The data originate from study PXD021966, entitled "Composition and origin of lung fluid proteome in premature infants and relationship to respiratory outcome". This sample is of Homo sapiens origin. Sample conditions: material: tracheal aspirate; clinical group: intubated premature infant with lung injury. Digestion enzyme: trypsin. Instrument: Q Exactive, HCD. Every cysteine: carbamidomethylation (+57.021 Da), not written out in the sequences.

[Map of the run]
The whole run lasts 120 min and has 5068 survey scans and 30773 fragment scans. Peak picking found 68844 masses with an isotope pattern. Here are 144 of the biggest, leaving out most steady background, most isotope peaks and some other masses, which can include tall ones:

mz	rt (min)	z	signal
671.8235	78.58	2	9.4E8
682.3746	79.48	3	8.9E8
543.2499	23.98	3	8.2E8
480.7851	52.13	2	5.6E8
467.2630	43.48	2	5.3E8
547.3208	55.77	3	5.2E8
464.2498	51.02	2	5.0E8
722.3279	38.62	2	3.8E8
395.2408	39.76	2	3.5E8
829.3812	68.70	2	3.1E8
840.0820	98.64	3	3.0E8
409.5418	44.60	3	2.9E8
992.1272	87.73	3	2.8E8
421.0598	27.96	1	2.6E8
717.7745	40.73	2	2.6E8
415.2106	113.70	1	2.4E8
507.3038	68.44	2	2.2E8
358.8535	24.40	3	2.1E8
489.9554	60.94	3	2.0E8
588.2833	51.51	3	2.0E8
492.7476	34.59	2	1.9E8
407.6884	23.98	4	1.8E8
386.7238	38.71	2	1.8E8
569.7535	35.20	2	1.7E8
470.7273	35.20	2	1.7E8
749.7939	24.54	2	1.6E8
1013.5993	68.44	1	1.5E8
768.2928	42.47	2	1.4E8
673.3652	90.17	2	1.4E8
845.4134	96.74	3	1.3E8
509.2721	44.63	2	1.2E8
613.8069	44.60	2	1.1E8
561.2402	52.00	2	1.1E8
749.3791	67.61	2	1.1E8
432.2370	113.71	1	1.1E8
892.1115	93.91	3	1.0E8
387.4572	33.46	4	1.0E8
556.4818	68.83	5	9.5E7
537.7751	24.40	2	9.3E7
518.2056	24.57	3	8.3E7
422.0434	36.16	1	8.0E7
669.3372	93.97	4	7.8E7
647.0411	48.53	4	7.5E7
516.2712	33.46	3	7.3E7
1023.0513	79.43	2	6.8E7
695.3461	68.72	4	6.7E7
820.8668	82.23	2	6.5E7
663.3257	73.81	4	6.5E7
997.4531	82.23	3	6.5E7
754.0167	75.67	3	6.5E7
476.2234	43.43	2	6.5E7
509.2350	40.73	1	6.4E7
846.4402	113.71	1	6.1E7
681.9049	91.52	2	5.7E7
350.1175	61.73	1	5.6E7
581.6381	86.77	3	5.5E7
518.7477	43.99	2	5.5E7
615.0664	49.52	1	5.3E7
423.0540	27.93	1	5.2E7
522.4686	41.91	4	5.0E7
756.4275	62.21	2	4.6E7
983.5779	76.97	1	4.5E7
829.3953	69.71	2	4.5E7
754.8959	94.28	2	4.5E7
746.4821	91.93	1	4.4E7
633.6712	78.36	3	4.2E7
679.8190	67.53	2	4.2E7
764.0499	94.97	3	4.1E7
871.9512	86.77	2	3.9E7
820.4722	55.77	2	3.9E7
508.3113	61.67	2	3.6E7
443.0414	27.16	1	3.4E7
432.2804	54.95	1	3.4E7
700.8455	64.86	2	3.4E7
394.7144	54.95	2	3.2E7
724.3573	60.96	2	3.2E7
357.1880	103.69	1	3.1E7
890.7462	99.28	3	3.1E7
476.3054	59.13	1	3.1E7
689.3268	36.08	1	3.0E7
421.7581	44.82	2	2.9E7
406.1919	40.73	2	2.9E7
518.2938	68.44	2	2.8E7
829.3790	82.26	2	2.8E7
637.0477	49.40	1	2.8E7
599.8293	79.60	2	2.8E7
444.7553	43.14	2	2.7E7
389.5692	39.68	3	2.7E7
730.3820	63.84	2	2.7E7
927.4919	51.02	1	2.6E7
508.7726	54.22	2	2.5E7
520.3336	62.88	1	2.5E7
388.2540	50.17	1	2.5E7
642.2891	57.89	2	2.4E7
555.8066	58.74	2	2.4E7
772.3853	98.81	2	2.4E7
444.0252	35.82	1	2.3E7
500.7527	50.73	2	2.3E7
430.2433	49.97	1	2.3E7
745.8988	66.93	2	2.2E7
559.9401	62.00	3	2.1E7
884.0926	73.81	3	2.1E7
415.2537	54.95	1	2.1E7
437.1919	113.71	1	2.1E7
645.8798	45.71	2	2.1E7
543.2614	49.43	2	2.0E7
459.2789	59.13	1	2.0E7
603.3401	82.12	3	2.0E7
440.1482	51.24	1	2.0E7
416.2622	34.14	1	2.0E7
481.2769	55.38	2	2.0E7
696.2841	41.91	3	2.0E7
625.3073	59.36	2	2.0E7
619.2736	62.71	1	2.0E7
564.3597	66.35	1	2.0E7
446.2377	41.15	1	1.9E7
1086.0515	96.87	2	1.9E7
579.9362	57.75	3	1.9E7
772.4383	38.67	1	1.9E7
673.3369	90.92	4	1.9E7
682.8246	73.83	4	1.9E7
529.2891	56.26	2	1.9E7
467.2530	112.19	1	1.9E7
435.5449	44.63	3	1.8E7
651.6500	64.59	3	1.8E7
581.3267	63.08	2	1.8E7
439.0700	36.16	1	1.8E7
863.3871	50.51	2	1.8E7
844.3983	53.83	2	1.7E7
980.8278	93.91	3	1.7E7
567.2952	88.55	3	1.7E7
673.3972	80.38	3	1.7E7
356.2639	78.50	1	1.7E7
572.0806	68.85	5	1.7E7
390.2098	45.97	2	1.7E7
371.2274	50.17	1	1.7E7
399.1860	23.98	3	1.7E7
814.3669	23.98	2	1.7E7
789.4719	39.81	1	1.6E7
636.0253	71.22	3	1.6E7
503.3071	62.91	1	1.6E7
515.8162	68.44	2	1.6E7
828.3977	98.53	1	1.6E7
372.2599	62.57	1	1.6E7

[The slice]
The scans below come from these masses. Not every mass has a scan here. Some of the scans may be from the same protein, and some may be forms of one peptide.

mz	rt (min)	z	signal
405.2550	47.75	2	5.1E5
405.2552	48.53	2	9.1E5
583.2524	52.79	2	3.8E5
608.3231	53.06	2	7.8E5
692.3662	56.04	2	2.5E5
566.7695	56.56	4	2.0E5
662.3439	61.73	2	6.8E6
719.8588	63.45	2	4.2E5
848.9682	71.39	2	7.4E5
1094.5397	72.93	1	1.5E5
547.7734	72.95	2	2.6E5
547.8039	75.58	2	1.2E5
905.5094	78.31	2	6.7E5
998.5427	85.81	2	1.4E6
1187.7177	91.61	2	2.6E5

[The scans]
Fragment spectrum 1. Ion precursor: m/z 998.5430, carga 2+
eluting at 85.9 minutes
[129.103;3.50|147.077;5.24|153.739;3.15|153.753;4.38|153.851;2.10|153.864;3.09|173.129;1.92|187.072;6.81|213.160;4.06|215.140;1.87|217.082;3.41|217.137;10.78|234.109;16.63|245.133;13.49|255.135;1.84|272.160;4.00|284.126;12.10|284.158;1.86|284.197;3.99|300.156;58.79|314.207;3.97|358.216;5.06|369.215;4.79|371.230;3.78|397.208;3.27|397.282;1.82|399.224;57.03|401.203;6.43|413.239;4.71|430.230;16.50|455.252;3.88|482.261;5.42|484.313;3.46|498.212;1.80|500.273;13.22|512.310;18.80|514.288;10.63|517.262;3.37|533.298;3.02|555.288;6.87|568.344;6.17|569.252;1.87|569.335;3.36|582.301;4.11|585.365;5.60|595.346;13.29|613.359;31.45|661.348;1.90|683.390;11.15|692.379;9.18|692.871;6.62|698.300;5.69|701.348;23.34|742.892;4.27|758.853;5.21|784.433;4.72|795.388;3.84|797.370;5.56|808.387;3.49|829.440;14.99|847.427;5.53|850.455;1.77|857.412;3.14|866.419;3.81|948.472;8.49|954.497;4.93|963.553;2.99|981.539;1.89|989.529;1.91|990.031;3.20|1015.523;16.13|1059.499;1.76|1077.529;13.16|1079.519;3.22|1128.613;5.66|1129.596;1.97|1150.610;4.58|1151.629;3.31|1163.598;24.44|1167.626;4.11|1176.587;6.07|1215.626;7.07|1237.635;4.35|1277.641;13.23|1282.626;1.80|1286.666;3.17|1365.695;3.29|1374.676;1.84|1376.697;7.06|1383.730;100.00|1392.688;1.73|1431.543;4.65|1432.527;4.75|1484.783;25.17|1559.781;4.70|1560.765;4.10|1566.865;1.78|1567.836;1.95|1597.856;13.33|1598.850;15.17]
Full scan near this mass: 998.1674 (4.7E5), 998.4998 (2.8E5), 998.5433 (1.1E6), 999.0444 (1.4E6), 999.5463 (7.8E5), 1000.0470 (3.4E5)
Best match: DALVLTPASLWKPSSPVSQ
Confidence: 99%
Alternatives: none close
Source protein: BPI fold-containing family B member 1 (BPIFB1, Q8TDL5)
Identified fragments: 147.077 -> y1; 187.072 -> b2; 213.160 -> internal-LV; 215.140 -> internal-LT; 217.082 -> y2-NH3; 234.109 -> y2; 272.160 -> a3; 284.197 -> internal-ALV; 300.156 -> b3; 314.207 -> internal-VLT; 369.215 -> internal-PASL; 371.230 -> a4; 397.282 -> internal-ALVL; 399.224 -> b4; 430.230 -> y4; 484.313 -> a5; 512.310 -> b5; 517.262 -> y5; 585.365 -> a6; 595.346 -> b6-H2O; 613.359 -> b6; 683.390 -> internal-PASLWK; 701.348 -> y7; 742.892 -> y14++; 829.440 -> y8; 963.553 -> b10-H2O; 989.529 -> parent-H2O++; 990.031 -> parent-NH3++; 1015.523 -> y9; 1128.613 -> y10; 1167.626 -> b11; 1215.626 -> y11; 1286.666 -> y12; 1383.730 -> y13; 1484.783 -> y14; 1566.865 -> b15; 1597.856 -> y15; 1598.850 -> y15 M+1
Looks chimeric with: SHCIAEVENDEM(+15.99)PADLPSLAADFVESK (3+), giving 498.212 -> b4; 569.252 -> b5; 795.388 -> y7; 1163.598 -> y11

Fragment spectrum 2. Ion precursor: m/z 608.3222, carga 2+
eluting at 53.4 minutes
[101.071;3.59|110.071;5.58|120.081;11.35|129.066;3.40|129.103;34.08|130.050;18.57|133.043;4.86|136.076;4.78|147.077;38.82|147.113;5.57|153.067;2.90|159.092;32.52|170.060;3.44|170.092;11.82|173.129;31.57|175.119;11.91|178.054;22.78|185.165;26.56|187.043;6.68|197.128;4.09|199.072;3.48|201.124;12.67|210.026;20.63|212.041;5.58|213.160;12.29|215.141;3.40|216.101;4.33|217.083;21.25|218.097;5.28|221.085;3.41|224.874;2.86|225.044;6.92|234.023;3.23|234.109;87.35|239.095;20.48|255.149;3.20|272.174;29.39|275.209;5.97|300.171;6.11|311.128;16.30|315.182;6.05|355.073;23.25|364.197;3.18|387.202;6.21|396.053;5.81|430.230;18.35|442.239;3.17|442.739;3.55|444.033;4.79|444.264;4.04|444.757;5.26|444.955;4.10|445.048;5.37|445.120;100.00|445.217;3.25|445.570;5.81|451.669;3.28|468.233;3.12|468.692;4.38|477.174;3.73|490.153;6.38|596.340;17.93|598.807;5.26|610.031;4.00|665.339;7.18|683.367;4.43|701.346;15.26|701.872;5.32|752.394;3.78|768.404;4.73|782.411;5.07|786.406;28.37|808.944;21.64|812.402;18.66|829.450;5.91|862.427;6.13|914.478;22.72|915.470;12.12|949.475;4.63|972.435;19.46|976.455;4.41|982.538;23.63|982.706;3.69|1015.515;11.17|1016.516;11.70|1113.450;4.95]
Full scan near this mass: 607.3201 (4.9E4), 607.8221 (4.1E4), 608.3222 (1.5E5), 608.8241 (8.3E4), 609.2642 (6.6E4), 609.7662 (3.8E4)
Compared with scan 1, the neutral mass is about 780.44 Da lighter. Recurring here: that scan's y1, y2, y4, y7, y8 and y9. Moved by the same mass: that scan's b15 to 786.406 (b7 here).
Best match: SLWKPSSPVSQ
Confidence: 99%
Alternatives: none close
Source protein: BPI fold-containing family B member 1 (BPIFB1, Q8TDL5)
Identified fragments: 101.071 -> Q immonium; 129.066 -> y1-H2O; 130.050 -> y1-NH3; 147.077 -> y1; 159.092 -> W immonium; 173.129 -> a2; 201.124 -> b2; 216.101 -> y2-H2O; 217.083 -> y2-NH3; 234.109 -> y2; 387.202 -> b3; 430.230 -> y4; 442.239 -> b8++; 442.739 -> b8++ M+1; 701.346 -> y7; 768.404 -> b7-H2O; 786.406 -> b7; 812.402 -> y8-NH3; 829.450 -> y8; 982.538 -> b9; 1015.515 -> y9; 1016.516 -> y9 M+1

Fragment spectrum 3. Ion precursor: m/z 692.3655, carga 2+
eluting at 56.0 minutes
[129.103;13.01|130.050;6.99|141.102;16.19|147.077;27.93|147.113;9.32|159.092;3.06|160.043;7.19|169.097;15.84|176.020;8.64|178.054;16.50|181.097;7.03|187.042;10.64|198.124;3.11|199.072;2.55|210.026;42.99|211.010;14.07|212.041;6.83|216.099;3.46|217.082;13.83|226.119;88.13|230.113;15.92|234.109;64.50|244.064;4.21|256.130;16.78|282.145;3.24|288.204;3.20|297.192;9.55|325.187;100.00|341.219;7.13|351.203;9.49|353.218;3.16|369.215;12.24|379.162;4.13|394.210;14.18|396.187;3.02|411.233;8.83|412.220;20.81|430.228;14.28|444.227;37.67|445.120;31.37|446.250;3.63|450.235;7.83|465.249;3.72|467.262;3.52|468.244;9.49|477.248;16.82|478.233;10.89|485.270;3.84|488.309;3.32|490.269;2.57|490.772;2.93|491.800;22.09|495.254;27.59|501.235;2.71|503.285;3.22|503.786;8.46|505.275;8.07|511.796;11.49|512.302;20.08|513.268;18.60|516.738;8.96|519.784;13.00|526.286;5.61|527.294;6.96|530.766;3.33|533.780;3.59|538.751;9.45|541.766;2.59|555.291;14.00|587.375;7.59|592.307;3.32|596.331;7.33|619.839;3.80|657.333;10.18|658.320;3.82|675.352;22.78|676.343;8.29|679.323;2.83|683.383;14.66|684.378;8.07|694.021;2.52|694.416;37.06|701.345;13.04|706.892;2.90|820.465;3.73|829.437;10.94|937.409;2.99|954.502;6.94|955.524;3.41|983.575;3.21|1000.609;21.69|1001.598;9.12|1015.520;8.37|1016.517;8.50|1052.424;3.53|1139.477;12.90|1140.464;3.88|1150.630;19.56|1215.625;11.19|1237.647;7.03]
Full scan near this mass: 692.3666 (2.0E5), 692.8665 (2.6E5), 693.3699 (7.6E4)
Relative to scan 2, the neutral mass is about 168.09 Da heavier. Recurring here: that scan's y1, y2, y4, y7, y8 and y9. Moved by the same mass, divided by the ion's charge: that scan's b2 to 369.215 (b4 here), b3 to 555.291 (b5 here), b7 to 954.502 (b9 here), b8++ to 526.286 (b10++ here), b9 to 1150.630 (b11 here).
Best match: PASLWKPSSPVSQ
Confidence: 99%
Alternatives: none close
Source protein: BPI fold-containing family B member 1 (BPIFB1, Q8TDL5)
Identified fragments: 130.050 -> y1-NH3; 141.102 -> a2; 147.077 -> y1; 159.092 -> W immonium; 169.097 -> b2; 216.099 -> y2-H2O; 217.082 -> y2-NH3; 234.109 -> y2; 256.130 -> b3; 341.219 -> a4; 351.203 -> b4-H2O; 369.215 -> b4; 412.220 -> y4-H2O; 430.228 -> y4; 468.244 -> internal-PSSPV; 526.286 -> b10++; 527.294 -> a5; 555.291 -> b5; 683.383 -> b6; 701.345 -> y7; 829.437 -> y8; 954.502 -> b9; 1015.520 -> y9; 1016.517 -> y9 M+1; 1150.630 -> b11; 1215.625 -> y11; 1237.647 -> b12

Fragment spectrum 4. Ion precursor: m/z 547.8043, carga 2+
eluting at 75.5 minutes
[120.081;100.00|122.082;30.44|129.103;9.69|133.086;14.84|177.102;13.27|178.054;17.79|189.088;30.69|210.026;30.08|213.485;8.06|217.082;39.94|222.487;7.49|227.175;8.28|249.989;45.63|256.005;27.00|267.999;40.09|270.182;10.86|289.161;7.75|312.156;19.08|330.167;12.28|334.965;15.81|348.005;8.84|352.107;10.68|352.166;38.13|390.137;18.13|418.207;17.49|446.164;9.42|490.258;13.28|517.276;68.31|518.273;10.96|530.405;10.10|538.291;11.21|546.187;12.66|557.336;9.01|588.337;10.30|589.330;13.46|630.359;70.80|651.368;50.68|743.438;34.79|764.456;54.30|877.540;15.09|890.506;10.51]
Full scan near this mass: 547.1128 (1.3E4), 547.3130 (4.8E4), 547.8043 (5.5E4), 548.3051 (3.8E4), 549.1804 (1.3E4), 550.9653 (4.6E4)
Best match: GFFLLVEGGR
Confidence: 99%
Alternatives: none close
Source protein: Alkaline phosphatase, tissue-nonspecific isozyme (ALPL, P05186)
Identified fragments: 120.081 -> F immonium; 177.102 -> a2; 289.161 -> y3; 352.166 -> b3; 418.207 -> y4; 517.276 -> y5; 630.359 -> y6; 743.438 -> y7; 890.506 -> y8

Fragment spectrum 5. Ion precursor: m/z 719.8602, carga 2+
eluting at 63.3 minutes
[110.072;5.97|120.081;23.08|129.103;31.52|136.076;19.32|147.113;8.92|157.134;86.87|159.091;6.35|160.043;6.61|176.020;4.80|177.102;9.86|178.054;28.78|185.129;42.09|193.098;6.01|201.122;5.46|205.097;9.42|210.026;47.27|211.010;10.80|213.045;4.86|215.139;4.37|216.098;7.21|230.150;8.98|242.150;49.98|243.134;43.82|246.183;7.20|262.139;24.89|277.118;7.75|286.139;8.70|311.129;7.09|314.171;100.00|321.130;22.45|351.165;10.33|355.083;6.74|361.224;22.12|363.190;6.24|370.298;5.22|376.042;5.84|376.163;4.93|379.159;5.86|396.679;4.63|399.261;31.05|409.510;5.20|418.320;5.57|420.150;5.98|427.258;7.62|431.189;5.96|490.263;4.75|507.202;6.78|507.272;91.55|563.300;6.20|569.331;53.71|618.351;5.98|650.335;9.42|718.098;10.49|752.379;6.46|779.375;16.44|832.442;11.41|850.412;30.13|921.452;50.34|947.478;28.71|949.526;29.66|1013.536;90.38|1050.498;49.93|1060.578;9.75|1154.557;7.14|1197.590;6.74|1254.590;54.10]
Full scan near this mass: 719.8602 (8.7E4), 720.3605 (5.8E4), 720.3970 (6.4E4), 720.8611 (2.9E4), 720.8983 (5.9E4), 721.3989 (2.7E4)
Best match: ALGFEAAESSLTKD
Confidence: 99%
Alternatives: none close
Source protein: BPI fold-containing family B member 1 (BPIFB1, Q8TDL5)
Identified fragments: 120.081 -> F immonium; 157.134 -> a2; 185.129 -> b2; 242.150 -> b3; 262.139 -> y2; 363.190 -> y3; 563.300 -> y5; 650.335 -> y6; 779.375 -> y7; 850.412 -> y8; 921.452 -> y9; 1050.498 -> y10; 1254.590 -> y12

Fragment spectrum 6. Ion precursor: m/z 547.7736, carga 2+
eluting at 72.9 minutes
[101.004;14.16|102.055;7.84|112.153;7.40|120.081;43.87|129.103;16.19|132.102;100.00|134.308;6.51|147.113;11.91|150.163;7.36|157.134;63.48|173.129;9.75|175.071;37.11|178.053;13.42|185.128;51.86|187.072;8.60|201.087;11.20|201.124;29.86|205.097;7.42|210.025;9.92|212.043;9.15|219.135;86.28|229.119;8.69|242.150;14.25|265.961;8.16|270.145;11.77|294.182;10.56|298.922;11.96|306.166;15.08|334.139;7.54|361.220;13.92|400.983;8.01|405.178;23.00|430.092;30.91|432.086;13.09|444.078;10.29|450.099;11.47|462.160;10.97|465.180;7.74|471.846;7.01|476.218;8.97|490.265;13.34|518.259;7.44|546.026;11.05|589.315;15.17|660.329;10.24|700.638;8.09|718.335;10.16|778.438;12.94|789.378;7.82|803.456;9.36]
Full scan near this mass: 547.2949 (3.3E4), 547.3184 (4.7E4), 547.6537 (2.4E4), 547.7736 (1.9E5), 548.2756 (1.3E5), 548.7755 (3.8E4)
Compared with scan 5, the neutral mass is about 344.17 Da lighter. The peaks in common include that scan's b2 and b3. Shifted by that mass: that scan's y6 to 306.166 (y3 here).
Best match: ALGFEAAESSL
Confidence: 99%
Alternatives: none close
Source protein: BPI fold-containing family B member 1 (BPIFB1, Q8TDL5)
Identified fragments: 102.055 -> E immonium; 120.081 -> F immonium; 132.102 -> y1; 157.134 -> a2; 175.071 -> internal-SS; 185.128 -> b2; 201.087 -> internal-EA; 201.124 -> y2-H2O; 205.097 -> internal-GF; 219.135 -> y2; 242.150 -> b3; 306.166 -> y3; 334.139 -> internal-GFE; 405.178 -> internal-GFEA; 490.265 -> a5; 518.259 -> b5; 660.329 -> b7; 789.378 -> b8

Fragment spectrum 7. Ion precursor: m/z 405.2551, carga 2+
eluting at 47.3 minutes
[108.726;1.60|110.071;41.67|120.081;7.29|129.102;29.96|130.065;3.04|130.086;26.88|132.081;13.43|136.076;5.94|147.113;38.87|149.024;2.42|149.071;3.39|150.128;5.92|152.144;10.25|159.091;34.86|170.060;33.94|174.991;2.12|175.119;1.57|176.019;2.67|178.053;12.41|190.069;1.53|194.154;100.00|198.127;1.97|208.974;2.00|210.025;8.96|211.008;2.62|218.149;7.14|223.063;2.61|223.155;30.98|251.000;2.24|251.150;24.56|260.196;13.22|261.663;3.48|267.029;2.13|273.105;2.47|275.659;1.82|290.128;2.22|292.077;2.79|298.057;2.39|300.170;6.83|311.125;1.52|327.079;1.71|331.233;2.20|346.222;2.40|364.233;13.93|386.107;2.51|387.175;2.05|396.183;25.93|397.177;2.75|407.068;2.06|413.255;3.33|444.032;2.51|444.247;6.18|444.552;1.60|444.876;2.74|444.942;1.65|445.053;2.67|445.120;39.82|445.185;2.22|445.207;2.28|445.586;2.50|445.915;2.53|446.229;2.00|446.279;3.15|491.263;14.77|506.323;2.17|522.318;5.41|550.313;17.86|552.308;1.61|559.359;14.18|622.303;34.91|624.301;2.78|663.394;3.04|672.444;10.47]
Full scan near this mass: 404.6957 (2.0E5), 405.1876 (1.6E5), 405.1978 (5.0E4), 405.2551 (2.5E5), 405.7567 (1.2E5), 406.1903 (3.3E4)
Best match: HLNKGIK
Confidence: 85%
Alternatives: none close
Source protein: Glutamine synthetase (GLUL, P15104)
Identified fragments: 110.071 -> H immonium; 129.102 -> y1-H2O; 130.086 -> y1-NH3; 147.113 -> y1; 223.155 -> a2; 251.150 -> b2; 260.196 -> y2; 275.659 -> b5++; 522.318 -> a5; 550.313 -> b5; 559.359 -> y5; 663.394 -> b6; 672.444 -> y6

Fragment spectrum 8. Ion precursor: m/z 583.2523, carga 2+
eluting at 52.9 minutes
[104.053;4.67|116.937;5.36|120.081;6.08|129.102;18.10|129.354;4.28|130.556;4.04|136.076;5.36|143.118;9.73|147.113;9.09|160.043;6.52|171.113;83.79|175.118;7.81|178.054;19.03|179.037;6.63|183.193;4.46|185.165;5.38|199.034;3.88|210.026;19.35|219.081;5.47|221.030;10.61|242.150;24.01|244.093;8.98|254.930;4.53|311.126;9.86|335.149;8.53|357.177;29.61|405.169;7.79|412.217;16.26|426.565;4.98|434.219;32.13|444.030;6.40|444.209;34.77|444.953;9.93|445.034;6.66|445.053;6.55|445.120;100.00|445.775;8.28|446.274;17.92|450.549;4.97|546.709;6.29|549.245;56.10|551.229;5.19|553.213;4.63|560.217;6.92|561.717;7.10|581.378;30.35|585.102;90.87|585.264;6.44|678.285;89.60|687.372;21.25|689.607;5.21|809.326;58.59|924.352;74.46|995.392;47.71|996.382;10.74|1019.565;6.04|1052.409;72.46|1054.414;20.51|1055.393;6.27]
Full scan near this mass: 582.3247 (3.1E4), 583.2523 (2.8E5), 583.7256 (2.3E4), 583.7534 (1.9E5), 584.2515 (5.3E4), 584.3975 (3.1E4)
Best match: GLADSGCWGDK
Confidence: 99%
Alternatives: none close
Source protein: Alpha-protein kinase 3 (ALPK3, Q96L96)
Identified fragments: 129.102 -> y1-H2O; 143.118 -> a2; 147.113 -> y1; 171.113 -> b2; 242.150 -> b3; 357.177 -> b4; 405.169 -> y7++; 444.209 -> b5; 809.326 -> y7; 924.352 -> y8; 995.392 -> y9

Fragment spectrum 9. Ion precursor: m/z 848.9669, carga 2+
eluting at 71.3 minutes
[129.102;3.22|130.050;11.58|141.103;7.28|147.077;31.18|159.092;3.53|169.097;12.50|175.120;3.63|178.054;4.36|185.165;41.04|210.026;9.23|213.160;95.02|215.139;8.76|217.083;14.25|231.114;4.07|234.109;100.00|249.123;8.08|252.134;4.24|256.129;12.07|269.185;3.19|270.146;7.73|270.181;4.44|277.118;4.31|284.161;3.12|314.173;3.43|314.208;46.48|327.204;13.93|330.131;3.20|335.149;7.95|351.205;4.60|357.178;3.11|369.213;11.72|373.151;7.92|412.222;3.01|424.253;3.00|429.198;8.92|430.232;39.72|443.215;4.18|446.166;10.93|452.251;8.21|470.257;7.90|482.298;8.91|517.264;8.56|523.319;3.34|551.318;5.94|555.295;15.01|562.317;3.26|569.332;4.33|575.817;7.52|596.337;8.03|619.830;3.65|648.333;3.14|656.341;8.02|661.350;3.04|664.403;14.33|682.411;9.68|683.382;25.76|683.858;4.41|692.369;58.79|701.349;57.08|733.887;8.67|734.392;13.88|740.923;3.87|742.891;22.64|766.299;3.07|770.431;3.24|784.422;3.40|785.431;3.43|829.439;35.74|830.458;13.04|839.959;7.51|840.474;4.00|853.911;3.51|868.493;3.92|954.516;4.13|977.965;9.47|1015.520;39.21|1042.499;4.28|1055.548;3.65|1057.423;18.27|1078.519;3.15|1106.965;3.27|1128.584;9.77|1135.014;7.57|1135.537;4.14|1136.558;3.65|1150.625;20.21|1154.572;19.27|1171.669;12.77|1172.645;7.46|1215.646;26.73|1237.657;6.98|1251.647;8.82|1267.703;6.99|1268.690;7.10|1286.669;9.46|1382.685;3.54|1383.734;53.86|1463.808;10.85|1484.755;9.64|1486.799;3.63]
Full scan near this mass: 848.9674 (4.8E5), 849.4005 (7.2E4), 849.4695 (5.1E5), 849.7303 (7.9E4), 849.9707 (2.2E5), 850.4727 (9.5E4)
Compared with scan 1, this peptide measures about 299.15 Da lighter. The peaks in common include scan 1's y7, y8, y9, y11, y12, y13, y14 and y14++. Shifted by that mass: that scan's b5 to 213.160 (b2 here), b6 to 314.208 (b3 here), b11 to 868.493 (b8 here), b15 to 1267.703 (b12 here).
Best match: VLTPASLWKPSSPVSQ
Confidence: 99%
Alternatives: none close
Source protein: BPI fold-containing family B member 1 (BPIFB1, Q8TDL5)
Identified fragments: 130.050 -> y1-NH3; 141.103 -> internal-PA-CO; 147.077 -> y1; 159.092 -> W immonium; 169.097 -> internal-PA; 185.165 -> a2; 213.160 -> b2; 215.139 -> internal-LT; 217.083 -> y2-NH3; 234.109 -> y2; 252.134 -> internal-TPA-H2O; 256.129 -> internal-PAS; 270.146 -> internal-TPA; 284.161 -> internal-SPV; 314.208 -> b3; 357.178 -> internal-TPAS; 369.213 -> internal-PASL; 412.222 -> y4-H2O; 430.232 -> y4; 482.298 -> b5; 517.264 -> y5; 551.318 -> b6-H2O; 555.295 -> internal-PASLW; 569.332 -> b6; 664.403 -> b7-H2O; 682.411 -> b7; 683.858 -> y13-NH3++; 692.369 -> y13++; 701.349 -> y7; 733.887 -> y14-H2O++; 734.392 -> y14-NH3++; 742.891 -> y14++; 829.439 -> y8; 839.959 -> parent-H2O++; 868.493 -> b8; 1015.520 -> y9; 1215.646 -> y11; 1267.703 -> b12; 1286.669 -> y12; 1383.734 -> y13; 1463.808 -> b14; 1484.755 -> y14

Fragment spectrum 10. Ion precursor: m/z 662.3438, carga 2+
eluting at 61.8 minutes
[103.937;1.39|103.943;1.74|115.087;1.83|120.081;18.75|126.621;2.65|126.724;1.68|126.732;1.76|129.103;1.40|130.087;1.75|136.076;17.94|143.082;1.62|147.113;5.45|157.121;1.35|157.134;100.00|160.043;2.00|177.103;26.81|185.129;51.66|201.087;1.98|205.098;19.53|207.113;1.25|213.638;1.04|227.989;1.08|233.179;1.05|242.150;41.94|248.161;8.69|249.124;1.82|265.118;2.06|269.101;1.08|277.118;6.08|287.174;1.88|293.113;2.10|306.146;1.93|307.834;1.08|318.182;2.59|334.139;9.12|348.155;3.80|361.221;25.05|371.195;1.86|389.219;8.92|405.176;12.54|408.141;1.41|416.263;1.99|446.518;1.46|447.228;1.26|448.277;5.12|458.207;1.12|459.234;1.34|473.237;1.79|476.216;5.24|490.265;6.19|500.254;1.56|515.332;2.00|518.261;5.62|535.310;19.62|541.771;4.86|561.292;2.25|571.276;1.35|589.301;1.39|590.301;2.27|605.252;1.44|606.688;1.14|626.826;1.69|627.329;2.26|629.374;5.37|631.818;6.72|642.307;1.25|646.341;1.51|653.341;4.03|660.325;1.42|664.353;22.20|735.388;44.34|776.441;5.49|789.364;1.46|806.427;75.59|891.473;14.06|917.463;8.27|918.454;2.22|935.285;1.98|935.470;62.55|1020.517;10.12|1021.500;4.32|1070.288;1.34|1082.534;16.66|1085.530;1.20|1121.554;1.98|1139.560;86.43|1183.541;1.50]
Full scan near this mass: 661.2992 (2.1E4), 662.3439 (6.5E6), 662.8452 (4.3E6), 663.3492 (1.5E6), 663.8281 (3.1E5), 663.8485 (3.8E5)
Compared with scan 5, this peptide measures about 115.03 Da lighter. Shared peaks include scan 5's b2 and b3. Shifted by that mass: scan 5's y3 to 248.161 (y2 here), y5 to 448.277 (y4 here), y6 to 535.310 (y5 here), y7 to 664.353 (y6 here), y8 to 735.388 (y7 here).
Best match: ALGFEAAESSLTK
Confidence: 99%
Alternatives: none close
Source protein: BPI fold-containing family B member 1 (BPIFB1, Q8TDL5)
Identified fragments: 120.081 -> F immonium; 129.103 -> y1-H2O; 130.087 -> y1-NH3; 147.113 -> y1; 157.134 -> a2; 177.103 -> internal-GF-CO; 185.129 -> b2; 201.087 -> internal-EA; 205.098 -> internal-GF; 242.150 -> b3; 248.161 -> y2; 249.124 -> internal-FE-CO; 277.118 -> internal-FE; 318.182 -> internal-LGF; 334.139 -> internal-GFE; 348.155 -> internal-FEA; 361.221 -> a4; 389.219 -> b4; 405.176 -> internal-GFEA; 447.228 -> internal-LGFE; 448.277 -> y4; 459.234 -> y9-H2O++; 490.265 -> a5; 500.254 -> b5-H2O; 518.261 -> b5; 535.310 -> y5; 541.771 -> y10++; 589.301 -> b6; 626.826 -> y12++; 627.329 -> y12++ M+1; 646.341 -> y6-H2O; 653.341 -> parent-H2O++; 664.353 -> y6; 735.388 -> y7; 806.427 -> y8; 917.463 -> y9-H2O; 935.470 -> y9; 1082.534 -> y10; 1121.554 -> y11-H2O; 1139.560 -> y11
Looks chimeric with: AAYEDFNVQLR (2+), giving 143.082 -> b2; 306.146 -> b3; 416.263 -> y3; 515.332 -> y4; 629.374 -> y5; 776.441 -> y6; 891.473 -> y7; 1020.517 -> y8

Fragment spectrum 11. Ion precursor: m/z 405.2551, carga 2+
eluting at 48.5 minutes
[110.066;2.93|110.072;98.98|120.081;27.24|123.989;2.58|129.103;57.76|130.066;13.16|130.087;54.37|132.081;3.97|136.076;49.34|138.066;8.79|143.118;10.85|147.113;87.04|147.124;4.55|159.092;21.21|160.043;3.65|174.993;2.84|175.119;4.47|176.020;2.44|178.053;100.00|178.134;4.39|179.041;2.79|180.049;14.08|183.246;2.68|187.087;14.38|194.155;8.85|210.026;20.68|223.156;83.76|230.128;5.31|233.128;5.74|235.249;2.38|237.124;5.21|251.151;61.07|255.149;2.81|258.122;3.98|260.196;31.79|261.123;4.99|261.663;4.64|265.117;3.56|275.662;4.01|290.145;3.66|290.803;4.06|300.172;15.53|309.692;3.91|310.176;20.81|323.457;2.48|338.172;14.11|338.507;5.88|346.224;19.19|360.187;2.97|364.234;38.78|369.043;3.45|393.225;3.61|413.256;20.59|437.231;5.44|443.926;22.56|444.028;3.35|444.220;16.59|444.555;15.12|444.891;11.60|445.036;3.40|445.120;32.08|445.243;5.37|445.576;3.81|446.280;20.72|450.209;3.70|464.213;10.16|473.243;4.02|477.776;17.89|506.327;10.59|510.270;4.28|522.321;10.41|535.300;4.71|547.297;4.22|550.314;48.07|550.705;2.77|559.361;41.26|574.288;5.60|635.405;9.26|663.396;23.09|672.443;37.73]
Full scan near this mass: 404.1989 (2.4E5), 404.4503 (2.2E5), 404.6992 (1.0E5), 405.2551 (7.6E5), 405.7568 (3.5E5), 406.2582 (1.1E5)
The same precursor as scan 7. The peaks in common include that scan's b2, b5, b5++, b6, y1, y2, y5 and y6.
Best match: HLNKGIK
Confidence: 80%
Alternatives: none close
Source protein: Glutamine synthetase (GLUL, P15104), if the peptide is right
Identified fragments: 110.072 -> H immonium; 129.103 -> y1-H2O; 130.087 -> y1-NH3; 147.113 -> y1; 223.156 -> a2; 251.151 -> b2; 260.196 -> y2; 275.662 -> b5++; 522.321 -> a5; 550.314 -> b5; 559.361 -> y5; 635.405 -> a6; 663.396 -> b6; 672.443 -> y6

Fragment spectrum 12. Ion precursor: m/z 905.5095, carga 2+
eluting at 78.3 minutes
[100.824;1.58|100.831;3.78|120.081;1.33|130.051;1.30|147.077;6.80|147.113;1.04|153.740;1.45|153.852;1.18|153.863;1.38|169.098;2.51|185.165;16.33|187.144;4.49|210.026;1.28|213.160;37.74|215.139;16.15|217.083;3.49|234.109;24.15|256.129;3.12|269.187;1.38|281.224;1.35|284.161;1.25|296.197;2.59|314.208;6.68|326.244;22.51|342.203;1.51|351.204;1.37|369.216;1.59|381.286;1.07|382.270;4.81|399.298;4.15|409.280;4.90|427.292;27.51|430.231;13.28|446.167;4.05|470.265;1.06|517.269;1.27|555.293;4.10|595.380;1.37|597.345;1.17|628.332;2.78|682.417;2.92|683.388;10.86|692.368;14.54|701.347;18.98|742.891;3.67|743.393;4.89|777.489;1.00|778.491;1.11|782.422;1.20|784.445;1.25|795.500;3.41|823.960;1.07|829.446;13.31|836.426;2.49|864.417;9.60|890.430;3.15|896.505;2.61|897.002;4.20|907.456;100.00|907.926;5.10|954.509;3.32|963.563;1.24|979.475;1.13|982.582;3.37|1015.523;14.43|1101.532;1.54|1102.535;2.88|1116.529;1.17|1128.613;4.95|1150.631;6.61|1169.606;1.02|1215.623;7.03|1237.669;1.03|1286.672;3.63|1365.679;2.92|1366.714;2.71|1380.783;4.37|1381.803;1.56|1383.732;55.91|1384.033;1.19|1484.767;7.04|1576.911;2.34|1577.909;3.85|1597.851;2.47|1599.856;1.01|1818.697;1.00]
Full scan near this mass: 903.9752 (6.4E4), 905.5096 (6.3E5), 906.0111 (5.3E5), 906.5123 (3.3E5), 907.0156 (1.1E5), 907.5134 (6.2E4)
Against scan 9, this peptide measures about 113.09 Da heavier. Recurring here: that scan's y8, y9, y11, y12, y13, y13++, y14 and y14++. Moved by the same mass: that scan's b2 to 326.244 (b3 here), b3 to 427.292 (b4 here), b5 to 595.380 (b6 here), b6 to 682.417 (b7 here), b7 to 795.500 (b8 here).
Best match: LVLTPASLWKPSSPVSQ
Confidence: 99%
Alternatives: none close
Source protein: BPI fold-containing family B member 1 (BPIFB1, Q8TDL5)
Identified fragments: 130.051 -> y1-NH3; 147.077 -> y1; 169.098 -> internal-PA; 185.165 -> a2; 187.144 -> internal-LT-CO; 213.160 -> b2; 215.139 -> internal-LT; 217.083 -> y2-NH3; 234.109 -> y2; 256.129 -> internal-PAS; 284.161 -> internal-SPV; 296.197 -> internal-VLT-H2O; 314.208 -> internal-VLT; 326.244 -> b3; 369.216 -> internal-PASL; 399.298 -> a4; 409.280 -> b4-H2O; 427.292 -> b4; 430.231 -> y4; 517.269 -> y5; 555.293 -> internal-PASLW; 595.380 -> b6; 682.417 -> b7; 683.388 -> internal-PASLWK; 692.368 -> y13++; 701.347 -> y7; 742.891 -> y14++; 743.393 -> y14++ M+1; 777.489 -> b8-H2O; 795.500 -> b8; 823.960 -> b16-NH3++; 829.446 -> y8; 896.505 -> parent-H2O++; 897.002 -> parent-NH3++; 963.563 -> b9-H2O; 1015.523 -> y9; 1128.613 -> y10; 1215.623 -> y11; 1286.672 -> y12; 1366.714 -> y13-NH3; 1380.783 -> b13; 1383.732 -> y13; 1484.767 -> y14; 1576.911 -> b15; 1577.909 -> b15 M+1; 1597.851 -> y15

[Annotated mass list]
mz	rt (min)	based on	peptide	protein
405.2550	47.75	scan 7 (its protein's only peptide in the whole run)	HLNKGIK	GLUL (rests on one peptide)
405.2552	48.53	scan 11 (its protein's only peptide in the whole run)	HLNKGIK (uncertain)	GLUL, if the peptide is right (rests on one peptide)
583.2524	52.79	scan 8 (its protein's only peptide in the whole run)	GLADSGCWGDK	ALPK3 (rests on one peptide)
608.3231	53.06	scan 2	SLWKPSSPVSQ	BPIFB1
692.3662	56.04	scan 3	PASLWKPSSPVSQ	BPIFB1
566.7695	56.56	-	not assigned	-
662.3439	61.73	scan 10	ALGFEAAESSLTK	BPIFB1
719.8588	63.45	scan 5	ALGFEAAESSLTKD	BPIFB1
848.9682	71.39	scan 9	VLTPASLWKPSSPVSQ	BPIFB1
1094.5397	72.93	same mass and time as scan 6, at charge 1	ALGFEAAESSL	BPIFB1
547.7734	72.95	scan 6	ALGFEAAESSL	BPIFB1
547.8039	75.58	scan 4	GFFLLVEGGR	ALPL
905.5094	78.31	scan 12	LVLTPASLWKPSSPVSQ	BPIFB1
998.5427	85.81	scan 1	DALVLTPASLWKPSSPVSQ	BPIFB1
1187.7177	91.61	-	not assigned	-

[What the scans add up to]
- Scans 1, 2, 3, 5, 6, 9, 10 and 12: 8 peptides of BPI fold-containing family B member 1 (BPIFB1, Q8TDL5). These scans cover residues 453-484 of its 484 residues.